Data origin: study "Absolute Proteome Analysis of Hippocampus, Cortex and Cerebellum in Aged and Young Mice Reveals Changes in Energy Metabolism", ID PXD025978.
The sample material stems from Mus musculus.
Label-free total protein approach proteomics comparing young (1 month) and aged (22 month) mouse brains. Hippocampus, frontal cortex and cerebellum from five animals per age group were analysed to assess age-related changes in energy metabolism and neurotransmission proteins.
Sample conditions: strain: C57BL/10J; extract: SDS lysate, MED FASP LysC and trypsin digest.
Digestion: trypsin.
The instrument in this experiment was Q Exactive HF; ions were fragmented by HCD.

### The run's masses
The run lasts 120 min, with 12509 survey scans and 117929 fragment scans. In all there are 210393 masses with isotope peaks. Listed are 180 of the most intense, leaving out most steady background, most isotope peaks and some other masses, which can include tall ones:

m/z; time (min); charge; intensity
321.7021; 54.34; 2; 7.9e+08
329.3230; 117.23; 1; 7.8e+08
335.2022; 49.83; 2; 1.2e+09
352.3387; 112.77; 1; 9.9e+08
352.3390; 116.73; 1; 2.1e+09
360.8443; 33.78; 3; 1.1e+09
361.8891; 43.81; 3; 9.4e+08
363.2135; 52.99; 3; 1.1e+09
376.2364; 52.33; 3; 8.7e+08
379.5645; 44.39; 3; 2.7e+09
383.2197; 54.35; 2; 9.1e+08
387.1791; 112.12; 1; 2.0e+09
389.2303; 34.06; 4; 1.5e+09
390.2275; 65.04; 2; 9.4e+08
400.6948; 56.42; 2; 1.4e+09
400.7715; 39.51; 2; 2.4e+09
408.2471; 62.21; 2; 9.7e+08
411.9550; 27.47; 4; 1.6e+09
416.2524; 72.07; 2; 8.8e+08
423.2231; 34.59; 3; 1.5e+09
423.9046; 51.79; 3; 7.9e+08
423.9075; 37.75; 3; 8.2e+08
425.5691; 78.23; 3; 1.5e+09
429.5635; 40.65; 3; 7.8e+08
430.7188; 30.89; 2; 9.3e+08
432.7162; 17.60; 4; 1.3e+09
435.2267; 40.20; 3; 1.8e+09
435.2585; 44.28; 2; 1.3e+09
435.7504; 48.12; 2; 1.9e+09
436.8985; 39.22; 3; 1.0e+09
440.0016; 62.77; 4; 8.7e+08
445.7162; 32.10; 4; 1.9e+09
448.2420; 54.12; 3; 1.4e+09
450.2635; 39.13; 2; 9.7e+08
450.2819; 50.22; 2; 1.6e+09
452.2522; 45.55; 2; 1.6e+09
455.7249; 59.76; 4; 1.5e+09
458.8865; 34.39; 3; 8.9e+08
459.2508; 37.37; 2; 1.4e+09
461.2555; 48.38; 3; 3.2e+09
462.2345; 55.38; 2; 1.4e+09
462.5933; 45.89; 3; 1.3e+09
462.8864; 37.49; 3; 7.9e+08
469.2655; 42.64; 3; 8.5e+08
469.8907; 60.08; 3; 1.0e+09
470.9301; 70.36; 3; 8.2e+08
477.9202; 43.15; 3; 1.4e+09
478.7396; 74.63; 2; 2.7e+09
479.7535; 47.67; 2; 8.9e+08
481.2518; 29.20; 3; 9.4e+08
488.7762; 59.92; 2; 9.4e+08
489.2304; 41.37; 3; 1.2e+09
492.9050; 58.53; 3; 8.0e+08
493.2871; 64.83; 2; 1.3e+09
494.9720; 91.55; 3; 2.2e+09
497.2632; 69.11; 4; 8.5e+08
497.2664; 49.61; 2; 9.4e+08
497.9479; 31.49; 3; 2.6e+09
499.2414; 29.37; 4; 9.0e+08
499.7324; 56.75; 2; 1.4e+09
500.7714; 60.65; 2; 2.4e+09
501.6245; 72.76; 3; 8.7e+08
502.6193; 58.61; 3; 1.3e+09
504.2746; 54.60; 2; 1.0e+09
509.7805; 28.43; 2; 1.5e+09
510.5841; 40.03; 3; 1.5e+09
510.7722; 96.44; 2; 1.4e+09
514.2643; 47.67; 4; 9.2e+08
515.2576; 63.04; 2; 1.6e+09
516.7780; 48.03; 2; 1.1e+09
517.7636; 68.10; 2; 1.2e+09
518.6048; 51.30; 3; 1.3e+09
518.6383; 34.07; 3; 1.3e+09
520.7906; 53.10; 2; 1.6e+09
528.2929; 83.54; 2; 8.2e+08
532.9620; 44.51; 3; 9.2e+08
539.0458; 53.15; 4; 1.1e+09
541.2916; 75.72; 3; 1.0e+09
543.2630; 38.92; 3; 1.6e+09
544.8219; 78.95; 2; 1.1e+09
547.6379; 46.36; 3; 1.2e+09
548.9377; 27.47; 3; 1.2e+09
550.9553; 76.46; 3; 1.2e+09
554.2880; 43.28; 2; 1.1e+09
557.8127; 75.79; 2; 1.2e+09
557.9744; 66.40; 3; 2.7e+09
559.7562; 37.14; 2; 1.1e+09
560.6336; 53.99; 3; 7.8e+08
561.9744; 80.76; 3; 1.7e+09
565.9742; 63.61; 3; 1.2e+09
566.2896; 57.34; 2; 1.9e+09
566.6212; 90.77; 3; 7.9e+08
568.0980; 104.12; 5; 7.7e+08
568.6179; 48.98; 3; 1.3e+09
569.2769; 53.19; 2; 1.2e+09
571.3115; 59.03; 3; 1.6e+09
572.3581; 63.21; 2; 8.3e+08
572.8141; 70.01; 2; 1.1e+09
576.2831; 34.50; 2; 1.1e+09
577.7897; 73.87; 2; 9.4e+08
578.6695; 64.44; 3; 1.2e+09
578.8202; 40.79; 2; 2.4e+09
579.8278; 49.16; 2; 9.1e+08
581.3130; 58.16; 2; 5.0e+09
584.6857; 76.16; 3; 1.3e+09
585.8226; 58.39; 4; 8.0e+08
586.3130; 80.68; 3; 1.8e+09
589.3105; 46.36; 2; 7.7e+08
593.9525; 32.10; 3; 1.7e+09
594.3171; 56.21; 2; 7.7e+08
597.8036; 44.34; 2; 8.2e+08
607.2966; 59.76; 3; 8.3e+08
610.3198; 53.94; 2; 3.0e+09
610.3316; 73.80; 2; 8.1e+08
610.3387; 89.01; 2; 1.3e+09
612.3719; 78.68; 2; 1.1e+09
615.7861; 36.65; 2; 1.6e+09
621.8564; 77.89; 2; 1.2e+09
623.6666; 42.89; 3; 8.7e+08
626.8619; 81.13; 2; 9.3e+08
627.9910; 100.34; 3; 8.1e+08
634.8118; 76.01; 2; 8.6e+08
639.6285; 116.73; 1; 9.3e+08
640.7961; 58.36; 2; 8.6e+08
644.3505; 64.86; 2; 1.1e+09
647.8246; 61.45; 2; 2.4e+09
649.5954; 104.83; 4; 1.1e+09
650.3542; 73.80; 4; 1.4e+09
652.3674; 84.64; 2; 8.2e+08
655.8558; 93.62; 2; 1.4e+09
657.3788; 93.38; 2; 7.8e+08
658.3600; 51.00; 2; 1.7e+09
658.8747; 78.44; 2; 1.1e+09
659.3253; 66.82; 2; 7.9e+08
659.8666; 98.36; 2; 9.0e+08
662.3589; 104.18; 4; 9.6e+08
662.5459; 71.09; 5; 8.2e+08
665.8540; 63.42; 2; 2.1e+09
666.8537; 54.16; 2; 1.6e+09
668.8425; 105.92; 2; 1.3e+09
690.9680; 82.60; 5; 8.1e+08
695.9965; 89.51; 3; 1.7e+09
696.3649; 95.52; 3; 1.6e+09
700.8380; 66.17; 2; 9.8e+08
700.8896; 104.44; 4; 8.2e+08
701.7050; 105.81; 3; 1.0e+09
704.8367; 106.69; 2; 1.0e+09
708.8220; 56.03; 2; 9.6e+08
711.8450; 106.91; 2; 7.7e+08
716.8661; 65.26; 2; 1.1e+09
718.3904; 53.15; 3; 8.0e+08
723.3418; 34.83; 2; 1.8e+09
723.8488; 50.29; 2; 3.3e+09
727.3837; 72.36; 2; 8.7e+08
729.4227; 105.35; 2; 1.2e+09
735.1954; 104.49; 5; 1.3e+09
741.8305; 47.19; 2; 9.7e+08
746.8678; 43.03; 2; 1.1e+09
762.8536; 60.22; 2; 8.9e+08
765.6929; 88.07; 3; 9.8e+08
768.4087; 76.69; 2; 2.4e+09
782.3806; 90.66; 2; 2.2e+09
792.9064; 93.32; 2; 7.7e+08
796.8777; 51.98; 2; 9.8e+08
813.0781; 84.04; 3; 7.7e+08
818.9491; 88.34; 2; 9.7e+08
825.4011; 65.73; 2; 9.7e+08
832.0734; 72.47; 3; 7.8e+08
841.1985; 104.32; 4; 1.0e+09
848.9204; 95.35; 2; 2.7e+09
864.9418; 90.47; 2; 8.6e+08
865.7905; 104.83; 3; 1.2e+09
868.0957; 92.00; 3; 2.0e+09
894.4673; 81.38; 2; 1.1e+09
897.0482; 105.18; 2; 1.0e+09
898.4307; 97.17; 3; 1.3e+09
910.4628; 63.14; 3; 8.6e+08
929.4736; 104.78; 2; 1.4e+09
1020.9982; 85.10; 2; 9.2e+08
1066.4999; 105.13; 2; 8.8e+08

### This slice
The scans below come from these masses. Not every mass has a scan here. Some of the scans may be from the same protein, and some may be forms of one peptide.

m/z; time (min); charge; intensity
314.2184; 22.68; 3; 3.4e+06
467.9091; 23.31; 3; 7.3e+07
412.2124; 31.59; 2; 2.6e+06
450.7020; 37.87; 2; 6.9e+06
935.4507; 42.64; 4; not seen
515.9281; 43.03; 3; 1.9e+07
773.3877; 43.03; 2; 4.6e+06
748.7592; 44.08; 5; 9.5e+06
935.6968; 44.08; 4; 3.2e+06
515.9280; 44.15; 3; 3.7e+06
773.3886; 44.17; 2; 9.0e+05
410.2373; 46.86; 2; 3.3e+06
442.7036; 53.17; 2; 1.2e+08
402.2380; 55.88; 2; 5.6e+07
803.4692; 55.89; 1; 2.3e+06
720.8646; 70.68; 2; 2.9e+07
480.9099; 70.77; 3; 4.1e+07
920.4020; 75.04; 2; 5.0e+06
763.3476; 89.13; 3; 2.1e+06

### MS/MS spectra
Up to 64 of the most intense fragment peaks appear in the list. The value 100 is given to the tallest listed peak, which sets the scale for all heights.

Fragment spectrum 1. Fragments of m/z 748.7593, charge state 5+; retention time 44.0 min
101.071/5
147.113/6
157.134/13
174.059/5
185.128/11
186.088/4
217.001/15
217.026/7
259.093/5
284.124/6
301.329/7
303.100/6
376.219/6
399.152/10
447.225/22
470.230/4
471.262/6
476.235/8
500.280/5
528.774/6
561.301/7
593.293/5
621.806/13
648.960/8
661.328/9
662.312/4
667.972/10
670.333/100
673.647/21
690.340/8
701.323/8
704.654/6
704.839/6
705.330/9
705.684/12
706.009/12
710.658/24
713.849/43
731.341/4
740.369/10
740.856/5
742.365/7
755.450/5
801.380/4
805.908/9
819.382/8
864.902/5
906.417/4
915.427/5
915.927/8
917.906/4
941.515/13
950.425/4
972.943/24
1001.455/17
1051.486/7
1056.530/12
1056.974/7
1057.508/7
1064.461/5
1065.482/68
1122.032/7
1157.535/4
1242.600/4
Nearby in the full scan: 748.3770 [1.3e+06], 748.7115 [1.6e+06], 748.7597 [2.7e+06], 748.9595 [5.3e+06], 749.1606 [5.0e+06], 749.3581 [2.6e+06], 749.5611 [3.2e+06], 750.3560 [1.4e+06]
Proposed peptides: {"ALSFDNRGEEHRASSATDGQLASPGEN[+0.9840]GEVRPGQAK": 0.90}
From: Protein kinase C epsilon type (Prkce, P16054)
Identified fragments:
670.333,y13²⁺
1065.482,b20²⁺
713.849,y14²⁺
972.943,b18²⁺
710.658,b20³⁺
447.225,y13³⁺
1001.455,b19²⁺
157.134,a2
941.515,y9
621.806,y12²⁺
1056.530,y10
185.128,b2
667.972,b19³⁺
740.369,y15-H2O²⁺
399.152,int PGEN[+0.9840]
805.908,y16²⁺
661.328,y13-H2O²⁺
705.330,y14-NH3²⁺
648.960,b18³⁺
476.235,y14³⁺
915.927,b17²⁺ M+1
1122.032,b21²⁺
1056.974,b20-NH3²⁺
284.124,int PGE
704.839,y14-H2O²⁺
528.774,y10²⁺
147.113,y1
471.262,y9²⁺
740.856,y15-NH3²⁺
755.450,y7
500.280,y5
101.071,imm(Q)
259.093,int EE
864.902,b16²⁺
593.293,y11²⁺
915.427,b17²⁺
1157.535,b22²⁺
186.088,int GQ
1242.600,y12
906.417,b17-H2O²⁺

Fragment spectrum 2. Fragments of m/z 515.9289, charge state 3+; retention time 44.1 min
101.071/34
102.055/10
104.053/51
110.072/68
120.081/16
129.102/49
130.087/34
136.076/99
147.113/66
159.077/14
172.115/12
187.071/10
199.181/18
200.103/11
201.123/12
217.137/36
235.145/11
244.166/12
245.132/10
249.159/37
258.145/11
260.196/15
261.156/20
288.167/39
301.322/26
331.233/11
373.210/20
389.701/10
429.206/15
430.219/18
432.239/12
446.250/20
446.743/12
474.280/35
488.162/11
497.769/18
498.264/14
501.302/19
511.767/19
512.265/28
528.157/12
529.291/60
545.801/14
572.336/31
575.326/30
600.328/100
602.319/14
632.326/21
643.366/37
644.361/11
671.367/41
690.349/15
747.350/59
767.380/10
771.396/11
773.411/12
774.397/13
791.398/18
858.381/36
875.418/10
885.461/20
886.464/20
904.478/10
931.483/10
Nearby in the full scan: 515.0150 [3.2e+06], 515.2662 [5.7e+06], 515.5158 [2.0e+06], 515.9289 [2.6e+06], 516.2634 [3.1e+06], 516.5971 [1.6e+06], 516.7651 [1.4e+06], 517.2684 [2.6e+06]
Proposed peptides: {"RLGCVAAQN[+0.9840]GEDAIK": 0.99}
From: Protein kinase C epsilon type (Prkce, P16054)
Identified fragments:
600.328,b6
147.113,y1
529.291,b5
747.350,y7
129.102,y1-H2O
671.367,b7
643.366,a7
858.381,y8-NH3
130.087,y1-NH3
101.071,imm(Q)
572.336,a6
512.265,b5-NH3
632.326,y6
430.219,b4
260.196,y2
429.206,y8-H2O²⁺
331.233,y3
102.055,imm(E)
875.418,y8

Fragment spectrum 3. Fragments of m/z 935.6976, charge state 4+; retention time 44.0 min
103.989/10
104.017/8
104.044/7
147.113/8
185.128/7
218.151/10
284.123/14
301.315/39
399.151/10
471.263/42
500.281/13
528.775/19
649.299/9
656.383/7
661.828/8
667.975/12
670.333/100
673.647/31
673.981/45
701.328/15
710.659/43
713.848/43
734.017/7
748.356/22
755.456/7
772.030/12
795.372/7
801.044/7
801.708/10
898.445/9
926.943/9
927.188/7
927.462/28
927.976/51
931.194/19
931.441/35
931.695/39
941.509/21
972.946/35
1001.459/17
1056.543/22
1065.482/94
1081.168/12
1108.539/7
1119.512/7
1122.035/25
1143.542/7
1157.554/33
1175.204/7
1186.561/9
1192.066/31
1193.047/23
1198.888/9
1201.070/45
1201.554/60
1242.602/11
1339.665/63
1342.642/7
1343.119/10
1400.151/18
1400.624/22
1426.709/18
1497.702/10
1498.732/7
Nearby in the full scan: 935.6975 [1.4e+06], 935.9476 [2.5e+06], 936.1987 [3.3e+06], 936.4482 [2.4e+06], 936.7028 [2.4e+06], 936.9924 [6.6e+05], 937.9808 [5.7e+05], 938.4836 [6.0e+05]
The same neutral mass as scan 1, at another charge and at about the same time. Shared peaks include that scan's y7, y9, y9²⁺, y10, y10²⁺, y12, y13²⁺ and y14²⁺.
Proposed peptides: {"ALSFDNRGEEHRASSATDGQLASPGEN[+0.9840]GEVRPGQAK": 0.90}
From: Protein kinase C epsilon type (Prkce, P16054)
Identified fragments:
670.333,y13²⁺
1065.482,b20²⁺
1339.665,y13
1201.070,b23²⁺
713.848,y14²⁺
710.659,b20³⁺
471.263,y9²⁺
931.695,p-NH3⁴⁺ M+1
972.946,b18²⁺
931.441,p-NH3⁴⁺
1157.554,b22²⁺
1192.066,b23-H2O²⁺
1122.035,b21²⁺
1056.543,y10
748.356,b21³⁺
941.509,y9
931.194,p-H2O⁴⁺
528.775,y10²⁺
1400.151,b27²⁺
1426.709,y14
1001.459,b19²⁺
284.123,int PGE
500.281,y5
772.030,b22³⁺
667.975,b19³⁺
1242.602,y12
399.151,int PGEN[+0.9840]
1497.702,y15
218.151,y2
898.445,y18²⁺
147.113,y1
661.828,y13-NH3²⁺
801.044,b23³⁺
1342.642,b26²⁺
656.383,y6
755.456,y7
185.128,b2
1119.512,b10

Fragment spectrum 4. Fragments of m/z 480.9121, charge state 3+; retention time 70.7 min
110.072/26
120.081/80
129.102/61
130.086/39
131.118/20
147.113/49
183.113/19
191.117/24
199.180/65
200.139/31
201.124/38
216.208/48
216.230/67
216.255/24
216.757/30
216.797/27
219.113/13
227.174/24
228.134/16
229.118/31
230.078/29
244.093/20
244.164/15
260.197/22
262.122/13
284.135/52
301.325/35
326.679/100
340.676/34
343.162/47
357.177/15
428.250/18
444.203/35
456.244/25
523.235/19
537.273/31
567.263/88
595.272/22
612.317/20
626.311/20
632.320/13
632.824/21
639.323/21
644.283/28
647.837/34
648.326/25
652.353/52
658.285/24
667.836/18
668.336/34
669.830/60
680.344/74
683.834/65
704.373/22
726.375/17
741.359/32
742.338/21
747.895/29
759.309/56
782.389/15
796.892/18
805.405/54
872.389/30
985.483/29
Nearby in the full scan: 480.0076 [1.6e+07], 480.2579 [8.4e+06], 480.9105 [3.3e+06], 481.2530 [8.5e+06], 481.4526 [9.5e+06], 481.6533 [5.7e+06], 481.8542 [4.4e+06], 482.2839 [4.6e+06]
Proposed peptides: {"LDNILLDAEGHCK": 0.99}
From: Protein kinase C epsilon type (Prkce, P16054)
Identified fragments:
129.102,y1-H2O
759.309,y7
147.113,y1
343.162,b3
130.086,y1-NH3
201.124,a2
444.203,y4
229.118,b2
872.389,y8
985.483,y9
644.283,y6
110.072,imm(H)
456.244,b4
428.250,a4

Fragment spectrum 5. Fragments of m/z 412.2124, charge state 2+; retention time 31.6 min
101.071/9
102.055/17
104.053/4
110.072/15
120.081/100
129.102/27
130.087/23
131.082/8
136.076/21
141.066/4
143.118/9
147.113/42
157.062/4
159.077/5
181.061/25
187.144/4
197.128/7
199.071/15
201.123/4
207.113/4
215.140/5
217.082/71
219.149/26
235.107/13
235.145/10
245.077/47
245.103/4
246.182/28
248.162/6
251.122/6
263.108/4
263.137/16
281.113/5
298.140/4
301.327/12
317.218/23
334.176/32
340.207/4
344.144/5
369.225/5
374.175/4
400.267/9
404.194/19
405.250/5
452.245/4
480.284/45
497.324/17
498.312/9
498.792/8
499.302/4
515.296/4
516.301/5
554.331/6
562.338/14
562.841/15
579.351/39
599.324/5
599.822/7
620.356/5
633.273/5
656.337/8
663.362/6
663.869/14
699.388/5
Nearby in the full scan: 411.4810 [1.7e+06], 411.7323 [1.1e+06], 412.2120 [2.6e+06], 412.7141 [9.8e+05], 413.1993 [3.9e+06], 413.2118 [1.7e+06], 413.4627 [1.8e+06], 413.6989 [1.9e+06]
Proposed peptides: {"DEVYAVK": 0.99}
From: Protein kinase C epsilon type (Prkce, P16054)
Identified fragments:
217.082,a2
245.077,b2
480.284,y4
147.113,y1
579.351,y5
334.176,int VYA
246.182,y2
129.102,y1-H2O
317.218,y3
130.087,y1-NH3
136.076,imm(Y)
102.055,imm(E)
344.144,b3

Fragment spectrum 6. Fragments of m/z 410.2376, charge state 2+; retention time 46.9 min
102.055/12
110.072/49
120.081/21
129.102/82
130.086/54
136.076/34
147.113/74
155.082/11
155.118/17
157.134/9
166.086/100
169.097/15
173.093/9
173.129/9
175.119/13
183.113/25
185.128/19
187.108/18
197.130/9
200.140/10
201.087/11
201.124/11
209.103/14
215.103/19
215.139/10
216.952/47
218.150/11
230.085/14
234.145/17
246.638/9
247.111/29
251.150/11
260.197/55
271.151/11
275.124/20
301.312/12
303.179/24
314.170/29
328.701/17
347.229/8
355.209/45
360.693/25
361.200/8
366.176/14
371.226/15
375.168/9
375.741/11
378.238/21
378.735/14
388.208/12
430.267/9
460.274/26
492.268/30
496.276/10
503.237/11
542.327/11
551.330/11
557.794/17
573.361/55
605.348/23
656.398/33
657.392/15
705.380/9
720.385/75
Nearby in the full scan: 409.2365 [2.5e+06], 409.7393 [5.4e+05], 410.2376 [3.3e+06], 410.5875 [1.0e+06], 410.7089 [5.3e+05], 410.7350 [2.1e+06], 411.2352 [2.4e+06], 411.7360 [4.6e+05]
Proposed peptides: {"VM[+15.9949]LAELK": 0.99}
From: Protein kinase C epsilon type (Prkce, P16054)
Identified fragments:
129.102,y1-H2O
720.385,y6
147.113,y1
260.197,y2
573.361,y5
130.086,y1-NH3
656.398,y6-CH4SO
247.111,b2
314.170,int LAE
460.274,y4
183.113,b2-CH4SO
378.238,p-CH4SO²⁺
371.226,y3-H2O
102.055,imm(E)
496.276,b5-CH4SO

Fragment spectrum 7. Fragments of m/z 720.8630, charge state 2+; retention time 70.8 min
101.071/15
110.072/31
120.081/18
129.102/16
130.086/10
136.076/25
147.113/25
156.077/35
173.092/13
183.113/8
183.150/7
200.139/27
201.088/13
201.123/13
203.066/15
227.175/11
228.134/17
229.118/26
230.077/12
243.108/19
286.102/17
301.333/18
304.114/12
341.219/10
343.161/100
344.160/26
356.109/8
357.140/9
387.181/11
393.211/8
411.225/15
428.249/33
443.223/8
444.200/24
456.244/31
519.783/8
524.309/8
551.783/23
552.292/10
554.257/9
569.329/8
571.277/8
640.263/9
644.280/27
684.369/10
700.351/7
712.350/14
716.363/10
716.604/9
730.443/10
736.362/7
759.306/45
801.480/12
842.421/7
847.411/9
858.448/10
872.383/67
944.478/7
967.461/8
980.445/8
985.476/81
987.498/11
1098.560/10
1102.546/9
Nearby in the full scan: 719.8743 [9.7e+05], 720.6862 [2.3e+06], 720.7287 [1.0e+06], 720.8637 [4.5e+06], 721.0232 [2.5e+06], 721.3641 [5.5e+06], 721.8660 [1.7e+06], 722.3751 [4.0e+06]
Same neutral mass as scan 4, in a different charge state and at about the same time. Recurring here: that scan's b3, b4, y1, y4, y6, y7, y8 and y9.
Proposed peptides: {"LDNILLDAEGHCK": 0.99}
From: Protein kinase C epsilon type (Prkce, P16054)
Identified fragments:
343.161,b3
985.476,y9
872.383,y8
759.306,y7
428.249,a4
456.244,b4
110.072,imm(H)
200.139,int NI-CO
644.280,y6
229.118,b2
147.113,y1
444.200,y4
228.134,int NI
129.102,y1-H2O
712.350,p-NH3²⁺
173.092,int AE-CO
201.123,a2
201.088,int AE
230.077,int DN
387.181,y3
227.175,int IL
1098.560,y10
341.219,int NIL
130.086,y1-NH3
569.329,b5
967.461,y9-H2O

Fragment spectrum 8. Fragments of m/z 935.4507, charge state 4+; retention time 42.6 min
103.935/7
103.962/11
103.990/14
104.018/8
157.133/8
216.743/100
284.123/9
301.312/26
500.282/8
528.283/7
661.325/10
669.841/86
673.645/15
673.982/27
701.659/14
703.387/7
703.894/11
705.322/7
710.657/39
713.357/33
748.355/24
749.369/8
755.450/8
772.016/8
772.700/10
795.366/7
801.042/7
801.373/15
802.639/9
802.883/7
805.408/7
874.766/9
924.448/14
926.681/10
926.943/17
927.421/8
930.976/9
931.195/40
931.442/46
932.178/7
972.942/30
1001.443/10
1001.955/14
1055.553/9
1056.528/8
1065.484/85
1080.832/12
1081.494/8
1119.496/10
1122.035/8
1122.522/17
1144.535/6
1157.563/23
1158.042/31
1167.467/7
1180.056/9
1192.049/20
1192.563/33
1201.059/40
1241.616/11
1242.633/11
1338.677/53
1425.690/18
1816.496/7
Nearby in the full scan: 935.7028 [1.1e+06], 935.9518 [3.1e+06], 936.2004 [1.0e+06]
Relative to scan 1, the neutral mass is about 0.99 Da lighter. The peaks in common include that scan's b18²⁺, b19²⁺, b20²⁺, b20³⁺, b21²⁺, y5 and y7. Moved by the same mass, divided by the ion's charge: scan 1's y10 to 1055.553, y10²⁺ to 528.283, y12 to 1241.616, y13²⁺ to 669.841, y14²⁺ to 713.357.
Proposed peptides: {"ALSFDNRGEEHRASSATDGQLASPGENGEVRPGQAK": 0.90}
From: Protein kinase C epsilon type (Prkce, P16054)
Identified fragments:
669.841,y13²⁺
1065.484,b20²⁺
1338.677,y13
931.442,p-NH3⁴⁺ M+1
931.195,p-NH3⁴⁺
1201.059,b23²⁺
710.657,b20³⁺
713.357,y14²⁺
972.942,b18²⁺
748.355,b21³⁺
1192.049,b23-H2O²⁺
801.373,b23³⁺ M+1
1241.616,y12
661.325,y13-NH3²⁺
1001.443,b19²⁺
1119.496,b10
1055.553,y10
284.123,int PGE
755.450,y7
500.282,y5
1122.035,b21²⁺
157.133,a2
528.283,y10²⁺
805.408,y16²⁺
801.042,b23³⁺

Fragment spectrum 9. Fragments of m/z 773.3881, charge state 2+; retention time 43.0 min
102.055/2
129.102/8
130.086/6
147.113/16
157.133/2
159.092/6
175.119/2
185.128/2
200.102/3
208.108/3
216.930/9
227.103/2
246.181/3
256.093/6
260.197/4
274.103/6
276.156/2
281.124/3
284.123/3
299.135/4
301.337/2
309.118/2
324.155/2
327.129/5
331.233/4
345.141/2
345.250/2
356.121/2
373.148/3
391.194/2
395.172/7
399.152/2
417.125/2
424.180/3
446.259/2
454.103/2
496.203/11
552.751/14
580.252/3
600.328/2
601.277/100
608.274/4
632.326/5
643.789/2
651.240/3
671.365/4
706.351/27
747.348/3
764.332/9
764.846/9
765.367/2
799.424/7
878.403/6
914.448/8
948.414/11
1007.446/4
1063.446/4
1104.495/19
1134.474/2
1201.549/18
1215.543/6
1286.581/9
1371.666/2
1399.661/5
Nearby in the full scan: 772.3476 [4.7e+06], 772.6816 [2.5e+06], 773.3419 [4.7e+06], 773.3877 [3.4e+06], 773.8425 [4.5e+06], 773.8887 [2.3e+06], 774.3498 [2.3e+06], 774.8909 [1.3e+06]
Same neutral mass as scan 2, in a different charge state. The peaks in common include scan 2's b6, b7, y1, y2, y3, y6 and y7.
Proposed peptides: {"RLGCVAAQN[+0.9840]GEDAIK": 0.99}
From: Protein kinase C epsilon type (Prkce, P16054)
Identified fragments:
601.277,y12-H2O²⁺
1201.549,y12-H2O
147.113,y1
1286.581,b13
914.448,b9
129.102,y1-H2O
799.424,b8
1215.543,b12
130.086,y1-NH3
1399.661,b14
632.326,y6
260.197,y2
331.233,y3
671.365,b7
608.274,b12²⁺
200.102,int AQ
747.348,y7
102.055,imm(E)
185.128,int AI
600.328,b6
417.125,int N[+0.9840]GED
446.259,y4
157.133,int AI-CO
1371.666,y14-H2O
643.789,b13²⁺

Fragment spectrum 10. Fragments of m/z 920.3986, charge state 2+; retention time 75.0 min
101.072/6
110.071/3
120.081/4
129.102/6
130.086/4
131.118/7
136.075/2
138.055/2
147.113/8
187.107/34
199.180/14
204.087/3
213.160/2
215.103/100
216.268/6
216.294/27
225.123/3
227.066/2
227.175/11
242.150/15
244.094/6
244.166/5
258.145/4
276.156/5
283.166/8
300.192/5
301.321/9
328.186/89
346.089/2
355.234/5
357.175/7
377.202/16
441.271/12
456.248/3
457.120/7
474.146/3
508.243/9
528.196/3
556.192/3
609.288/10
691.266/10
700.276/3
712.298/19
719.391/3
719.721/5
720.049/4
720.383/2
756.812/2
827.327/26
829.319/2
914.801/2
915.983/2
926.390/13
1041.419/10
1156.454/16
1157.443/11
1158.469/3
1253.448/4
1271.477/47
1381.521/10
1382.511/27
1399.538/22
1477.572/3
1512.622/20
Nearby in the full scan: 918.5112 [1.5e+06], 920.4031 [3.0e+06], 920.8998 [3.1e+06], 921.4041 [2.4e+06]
Proposed peptides: {"DVILQDDDVDCTMTEK": 0.99}
From: Protein kinase C epsilon type (Prkce, P16054)
Identified fragments:
215.103,b2
328.186,b3
1271.477,y11
187.107,a2
1382.511,y12-NH3
827.327,y7
1399.538,y12
1512.622,y13
712.298,y6
1156.454,y10
377.202,y3
242.150,int LQ
199.180,int IL-CO
926.390,y8
441.271,b4
227.175,int IL
1041.419,y9
1381.521,y12-H2O
691.266,y12-H2O²⁺
609.288,y5
508.243,y4
147.113,y1
357.175,int LQD
244.094,int QD
129.102,y1-H2O
101.072,imm(Q)
300.192,a3
276.156,y2
355.234,int ILQ
130.086,y1-NH3
1253.448,y11-H2O
258.145,y2-H2O
474.146,int QDDD
700.276,y12²⁺
346.089,int DDD
756.812,y13²⁺
213.160,int VI

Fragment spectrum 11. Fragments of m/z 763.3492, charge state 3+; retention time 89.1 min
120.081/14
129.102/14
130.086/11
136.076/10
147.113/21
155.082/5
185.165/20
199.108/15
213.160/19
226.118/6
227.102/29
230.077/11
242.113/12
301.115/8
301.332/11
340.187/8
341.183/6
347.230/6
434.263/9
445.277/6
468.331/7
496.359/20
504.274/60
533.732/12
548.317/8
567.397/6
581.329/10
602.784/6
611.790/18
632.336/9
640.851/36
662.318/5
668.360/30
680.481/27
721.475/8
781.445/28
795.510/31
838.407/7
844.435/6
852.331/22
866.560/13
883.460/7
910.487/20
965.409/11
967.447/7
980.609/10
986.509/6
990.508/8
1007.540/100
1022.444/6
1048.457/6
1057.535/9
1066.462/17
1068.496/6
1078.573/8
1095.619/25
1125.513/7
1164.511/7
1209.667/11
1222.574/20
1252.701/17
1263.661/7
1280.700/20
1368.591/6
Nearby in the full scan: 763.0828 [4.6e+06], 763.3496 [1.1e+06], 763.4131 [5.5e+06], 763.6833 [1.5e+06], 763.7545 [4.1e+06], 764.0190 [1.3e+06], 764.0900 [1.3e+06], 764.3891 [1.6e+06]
Proposed peptides: {"ERFDSNCITPGTEFMDNLAK": 0.90}
From: 5'-3' exoribonuclease 2 (Xrn2, Q9DBR1)
Identified fragments:
852.331,b7
147.113,y1
1222.574,y11
611.790,y11²⁺
1066.462,b9
129.102,y1-H2O
120.081,imm(F)
533.732,b9²⁺
965.409,b8
130.086,y1-NH3
838.407,y7
967.447,y8
1125.513,y10
1068.496,y9
602.784,y11-H2O²⁺
1048.457,b9-H2O
445.277,y4
662.318,y12²⁺

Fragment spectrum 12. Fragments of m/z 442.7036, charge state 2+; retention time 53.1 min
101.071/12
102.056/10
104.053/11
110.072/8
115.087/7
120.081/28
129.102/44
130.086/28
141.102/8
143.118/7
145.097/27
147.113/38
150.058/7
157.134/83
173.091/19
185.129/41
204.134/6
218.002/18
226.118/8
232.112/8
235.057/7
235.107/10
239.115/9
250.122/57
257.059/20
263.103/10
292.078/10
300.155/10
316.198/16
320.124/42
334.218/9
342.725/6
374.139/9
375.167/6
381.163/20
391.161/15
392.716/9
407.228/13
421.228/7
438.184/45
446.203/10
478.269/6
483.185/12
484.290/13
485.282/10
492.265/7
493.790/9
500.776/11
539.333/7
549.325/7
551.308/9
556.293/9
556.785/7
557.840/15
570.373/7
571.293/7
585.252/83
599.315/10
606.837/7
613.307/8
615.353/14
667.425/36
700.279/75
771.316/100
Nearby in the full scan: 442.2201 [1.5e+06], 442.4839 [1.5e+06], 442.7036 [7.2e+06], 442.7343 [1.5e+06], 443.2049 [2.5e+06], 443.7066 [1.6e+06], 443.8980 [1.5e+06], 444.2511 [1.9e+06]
Proposed peptides: {"IADFGMCK": 0.50, "LADFGMCK": 0.50}
These differ only by I and L, which have the same mass.
From: Protein kinase C epsilon type (Prkce, P16054) (or a close relative)
Identified fragments for the leading candidate:
771.316,y7
157.134,a2
585.252,y5
700.279,y6
250.122,y2
438.184,y4
129.102,y1-H2O
320.124,int DFG
185.129,b2
147.113,y1
130.086,y1-NH3
120.081,imm(F)
381.163,y3
391.161,int ADFG
104.053,imm(M)
263.103,int DF
292.078,int GMC
235.107,int DF-CO
300.155,b3
232.112,y2-H2O
235.057,int MC

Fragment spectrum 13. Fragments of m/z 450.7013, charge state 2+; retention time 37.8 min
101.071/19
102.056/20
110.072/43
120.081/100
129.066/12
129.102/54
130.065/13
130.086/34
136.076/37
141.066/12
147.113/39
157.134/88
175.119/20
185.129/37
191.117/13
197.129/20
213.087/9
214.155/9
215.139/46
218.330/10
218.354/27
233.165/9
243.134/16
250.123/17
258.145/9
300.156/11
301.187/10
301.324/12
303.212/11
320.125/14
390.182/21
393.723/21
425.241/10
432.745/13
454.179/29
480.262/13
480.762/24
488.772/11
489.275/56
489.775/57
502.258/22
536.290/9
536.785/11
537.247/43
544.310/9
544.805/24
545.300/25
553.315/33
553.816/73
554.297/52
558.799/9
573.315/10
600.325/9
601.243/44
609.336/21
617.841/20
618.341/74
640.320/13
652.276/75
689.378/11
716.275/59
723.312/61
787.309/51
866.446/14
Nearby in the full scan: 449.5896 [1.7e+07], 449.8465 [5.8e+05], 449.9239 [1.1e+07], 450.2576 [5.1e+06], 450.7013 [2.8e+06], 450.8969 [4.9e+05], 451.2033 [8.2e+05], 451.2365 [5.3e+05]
Proposed peptides: {"IADFGM[+15.9949]CK": 0.50, "LADFGM[+15.9949]CK": 0.50}
These differ only by I and L, which have the same mass.
From: Protein kinase C epsilon type (Prkce, P16054) (or a close relative)
Identified fragments for the leading candidate:
120.081,imm(F)
157.134,a2
652.276,y6-CH4SO
723.312,y7-CH4SO
716.275,y6
129.102,y1-H2O
787.309,y7
601.243,y5
537.247,y5-CH4SO
147.113,y1
185.129,b2
130.086,y1-NH3
454.179,y4
390.182,y4-CH4SO
250.123,y2
320.125,int DFG
300.156,b3

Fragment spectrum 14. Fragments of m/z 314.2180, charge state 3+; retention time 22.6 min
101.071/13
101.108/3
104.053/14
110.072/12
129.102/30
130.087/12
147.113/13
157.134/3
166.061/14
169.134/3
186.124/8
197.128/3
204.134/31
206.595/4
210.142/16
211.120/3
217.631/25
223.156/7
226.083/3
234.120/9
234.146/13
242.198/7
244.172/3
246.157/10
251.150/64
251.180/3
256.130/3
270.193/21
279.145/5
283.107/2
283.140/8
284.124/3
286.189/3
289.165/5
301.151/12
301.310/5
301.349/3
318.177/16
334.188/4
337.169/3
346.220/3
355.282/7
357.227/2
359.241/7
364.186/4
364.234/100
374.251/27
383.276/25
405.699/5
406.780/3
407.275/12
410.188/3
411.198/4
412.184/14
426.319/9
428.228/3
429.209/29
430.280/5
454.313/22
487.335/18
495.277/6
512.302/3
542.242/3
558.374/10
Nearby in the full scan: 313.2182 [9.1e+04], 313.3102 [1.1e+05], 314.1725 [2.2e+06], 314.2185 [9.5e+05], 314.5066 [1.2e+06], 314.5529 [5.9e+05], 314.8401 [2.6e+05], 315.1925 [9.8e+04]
Proposed peptides: {"RILALARK": 0.99}
From: Protein kinase C epsilon type (Prkce, P16054)
Identified fragments:
129.102,y1-H2O
374.251,y3
383.276,b3
454.313,b4
270.193,b2
487.335,y4
147.113,y1
130.087,y1-NH3
558.374,y5
426.319,a4
355.282,a3
242.198,a2
244.172,y4²⁺
286.189,y2-NH3
101.108,imm(K)
357.227,y3-NH3

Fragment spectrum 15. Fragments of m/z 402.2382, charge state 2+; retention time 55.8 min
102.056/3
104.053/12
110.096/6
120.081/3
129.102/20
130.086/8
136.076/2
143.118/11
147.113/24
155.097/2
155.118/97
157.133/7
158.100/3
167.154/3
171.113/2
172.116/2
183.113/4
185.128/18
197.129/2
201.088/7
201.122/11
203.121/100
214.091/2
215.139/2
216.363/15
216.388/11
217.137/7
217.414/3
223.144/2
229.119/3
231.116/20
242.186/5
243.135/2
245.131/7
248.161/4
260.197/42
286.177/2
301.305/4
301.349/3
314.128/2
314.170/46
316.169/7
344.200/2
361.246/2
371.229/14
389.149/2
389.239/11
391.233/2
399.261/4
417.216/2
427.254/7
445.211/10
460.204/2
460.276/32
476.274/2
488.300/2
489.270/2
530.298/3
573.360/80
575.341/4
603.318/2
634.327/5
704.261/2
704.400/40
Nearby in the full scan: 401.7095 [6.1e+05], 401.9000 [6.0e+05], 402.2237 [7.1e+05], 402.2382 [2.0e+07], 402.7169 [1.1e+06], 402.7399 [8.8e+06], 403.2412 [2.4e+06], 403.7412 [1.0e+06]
Against scan 6, the neutral mass is about 16.00 Da lighter. Shared peaks include scan 6's y1, y2, y4 and y5. Moved by the same mass: that scan's b2 to 231.116, y6 to 704.400.
Proposed peptides: {"VMLAELK": 0.99}
From: Protein kinase C epsilon type (Prkce, P16054)
Identified fragments:
203.121,a2
573.360,y5
314.170,int LAE
260.197,y2
704.400,y6
460.276,y4
147.113,y1
129.102,y1-H2O
231.116,b2
185.128,int LA
371.229,y3-H2O
104.053,imm(M)
389.239,y3
445.211,int MLAE
130.086,y1-NH3
217.137,int ML-CO
427.254,int LAEL
157.133,int LA-CO
245.131,int ML
316.169,int MLA
201.088,int AE
242.186,y2-H2O
102.056,imm(E)
243.135,int EL
215.139,int EL-CO
344.200,b3

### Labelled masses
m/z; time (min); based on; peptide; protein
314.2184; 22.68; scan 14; RILALARK; Prkce
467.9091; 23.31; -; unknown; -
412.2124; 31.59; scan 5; DEVYAVK; Prkce
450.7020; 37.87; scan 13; IADFGM[+15.9949]CK (I or L uncertain); Prkce (or a close relative)
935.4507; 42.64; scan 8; ALSFDNRGEEHRASSATDGQLASPGENGEVRPGQAK; Prkce
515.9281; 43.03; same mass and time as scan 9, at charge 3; RLGCVAAQN[+0.9840]GEDAIK; Prkce
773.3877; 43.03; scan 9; RLGCVAAQN[+0.9840]GEDAIK; Prkce
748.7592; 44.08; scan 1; ALSFDNRGEEHRASSATDGQLASPGEN[+0.9840]GEVRPGQAK; Prkce
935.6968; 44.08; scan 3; ALSFDNRGEEHRASSATDGQLASPGEN[+0.9840]GEVRPGQAK; Prkce
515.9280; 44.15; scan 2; RLGCVAAQN[+0.9840]GEDAIK; Prkce
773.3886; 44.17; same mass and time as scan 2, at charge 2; RLGCVAAQN[+0.9840]GEDAIK; Prkce
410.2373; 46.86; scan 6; VM[+15.9949]LAELK; Prkce
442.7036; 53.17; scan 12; IADFGMCK (I or L uncertain); Prkce (or a close relative)
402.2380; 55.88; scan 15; VMLAELK; Prkce
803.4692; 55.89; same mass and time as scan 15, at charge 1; VMLAELK; Prkce
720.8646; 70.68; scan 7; LDNILLDAEGHCK; Prkce
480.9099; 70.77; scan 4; LDNILLDAEGHCK; Prkce
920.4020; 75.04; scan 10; DVILQDDDVDCTMTEK; Prkce
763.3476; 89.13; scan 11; ERFDSNCITPGTEFMDNLAK; Xrn2

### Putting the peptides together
- Scans 1, 2, 3, 4, 5, 6, 7, 8, 9, 10, 12, 13, 14 and 15: 8 peptides of Protein kinase C epsilon type (Prkce, P16054). These scans cover residues 366-401, 422-428, 431-437, 442-465, 535-555 and 649-663 of its 737 residues. 1 of the peptides could also come from a close relative.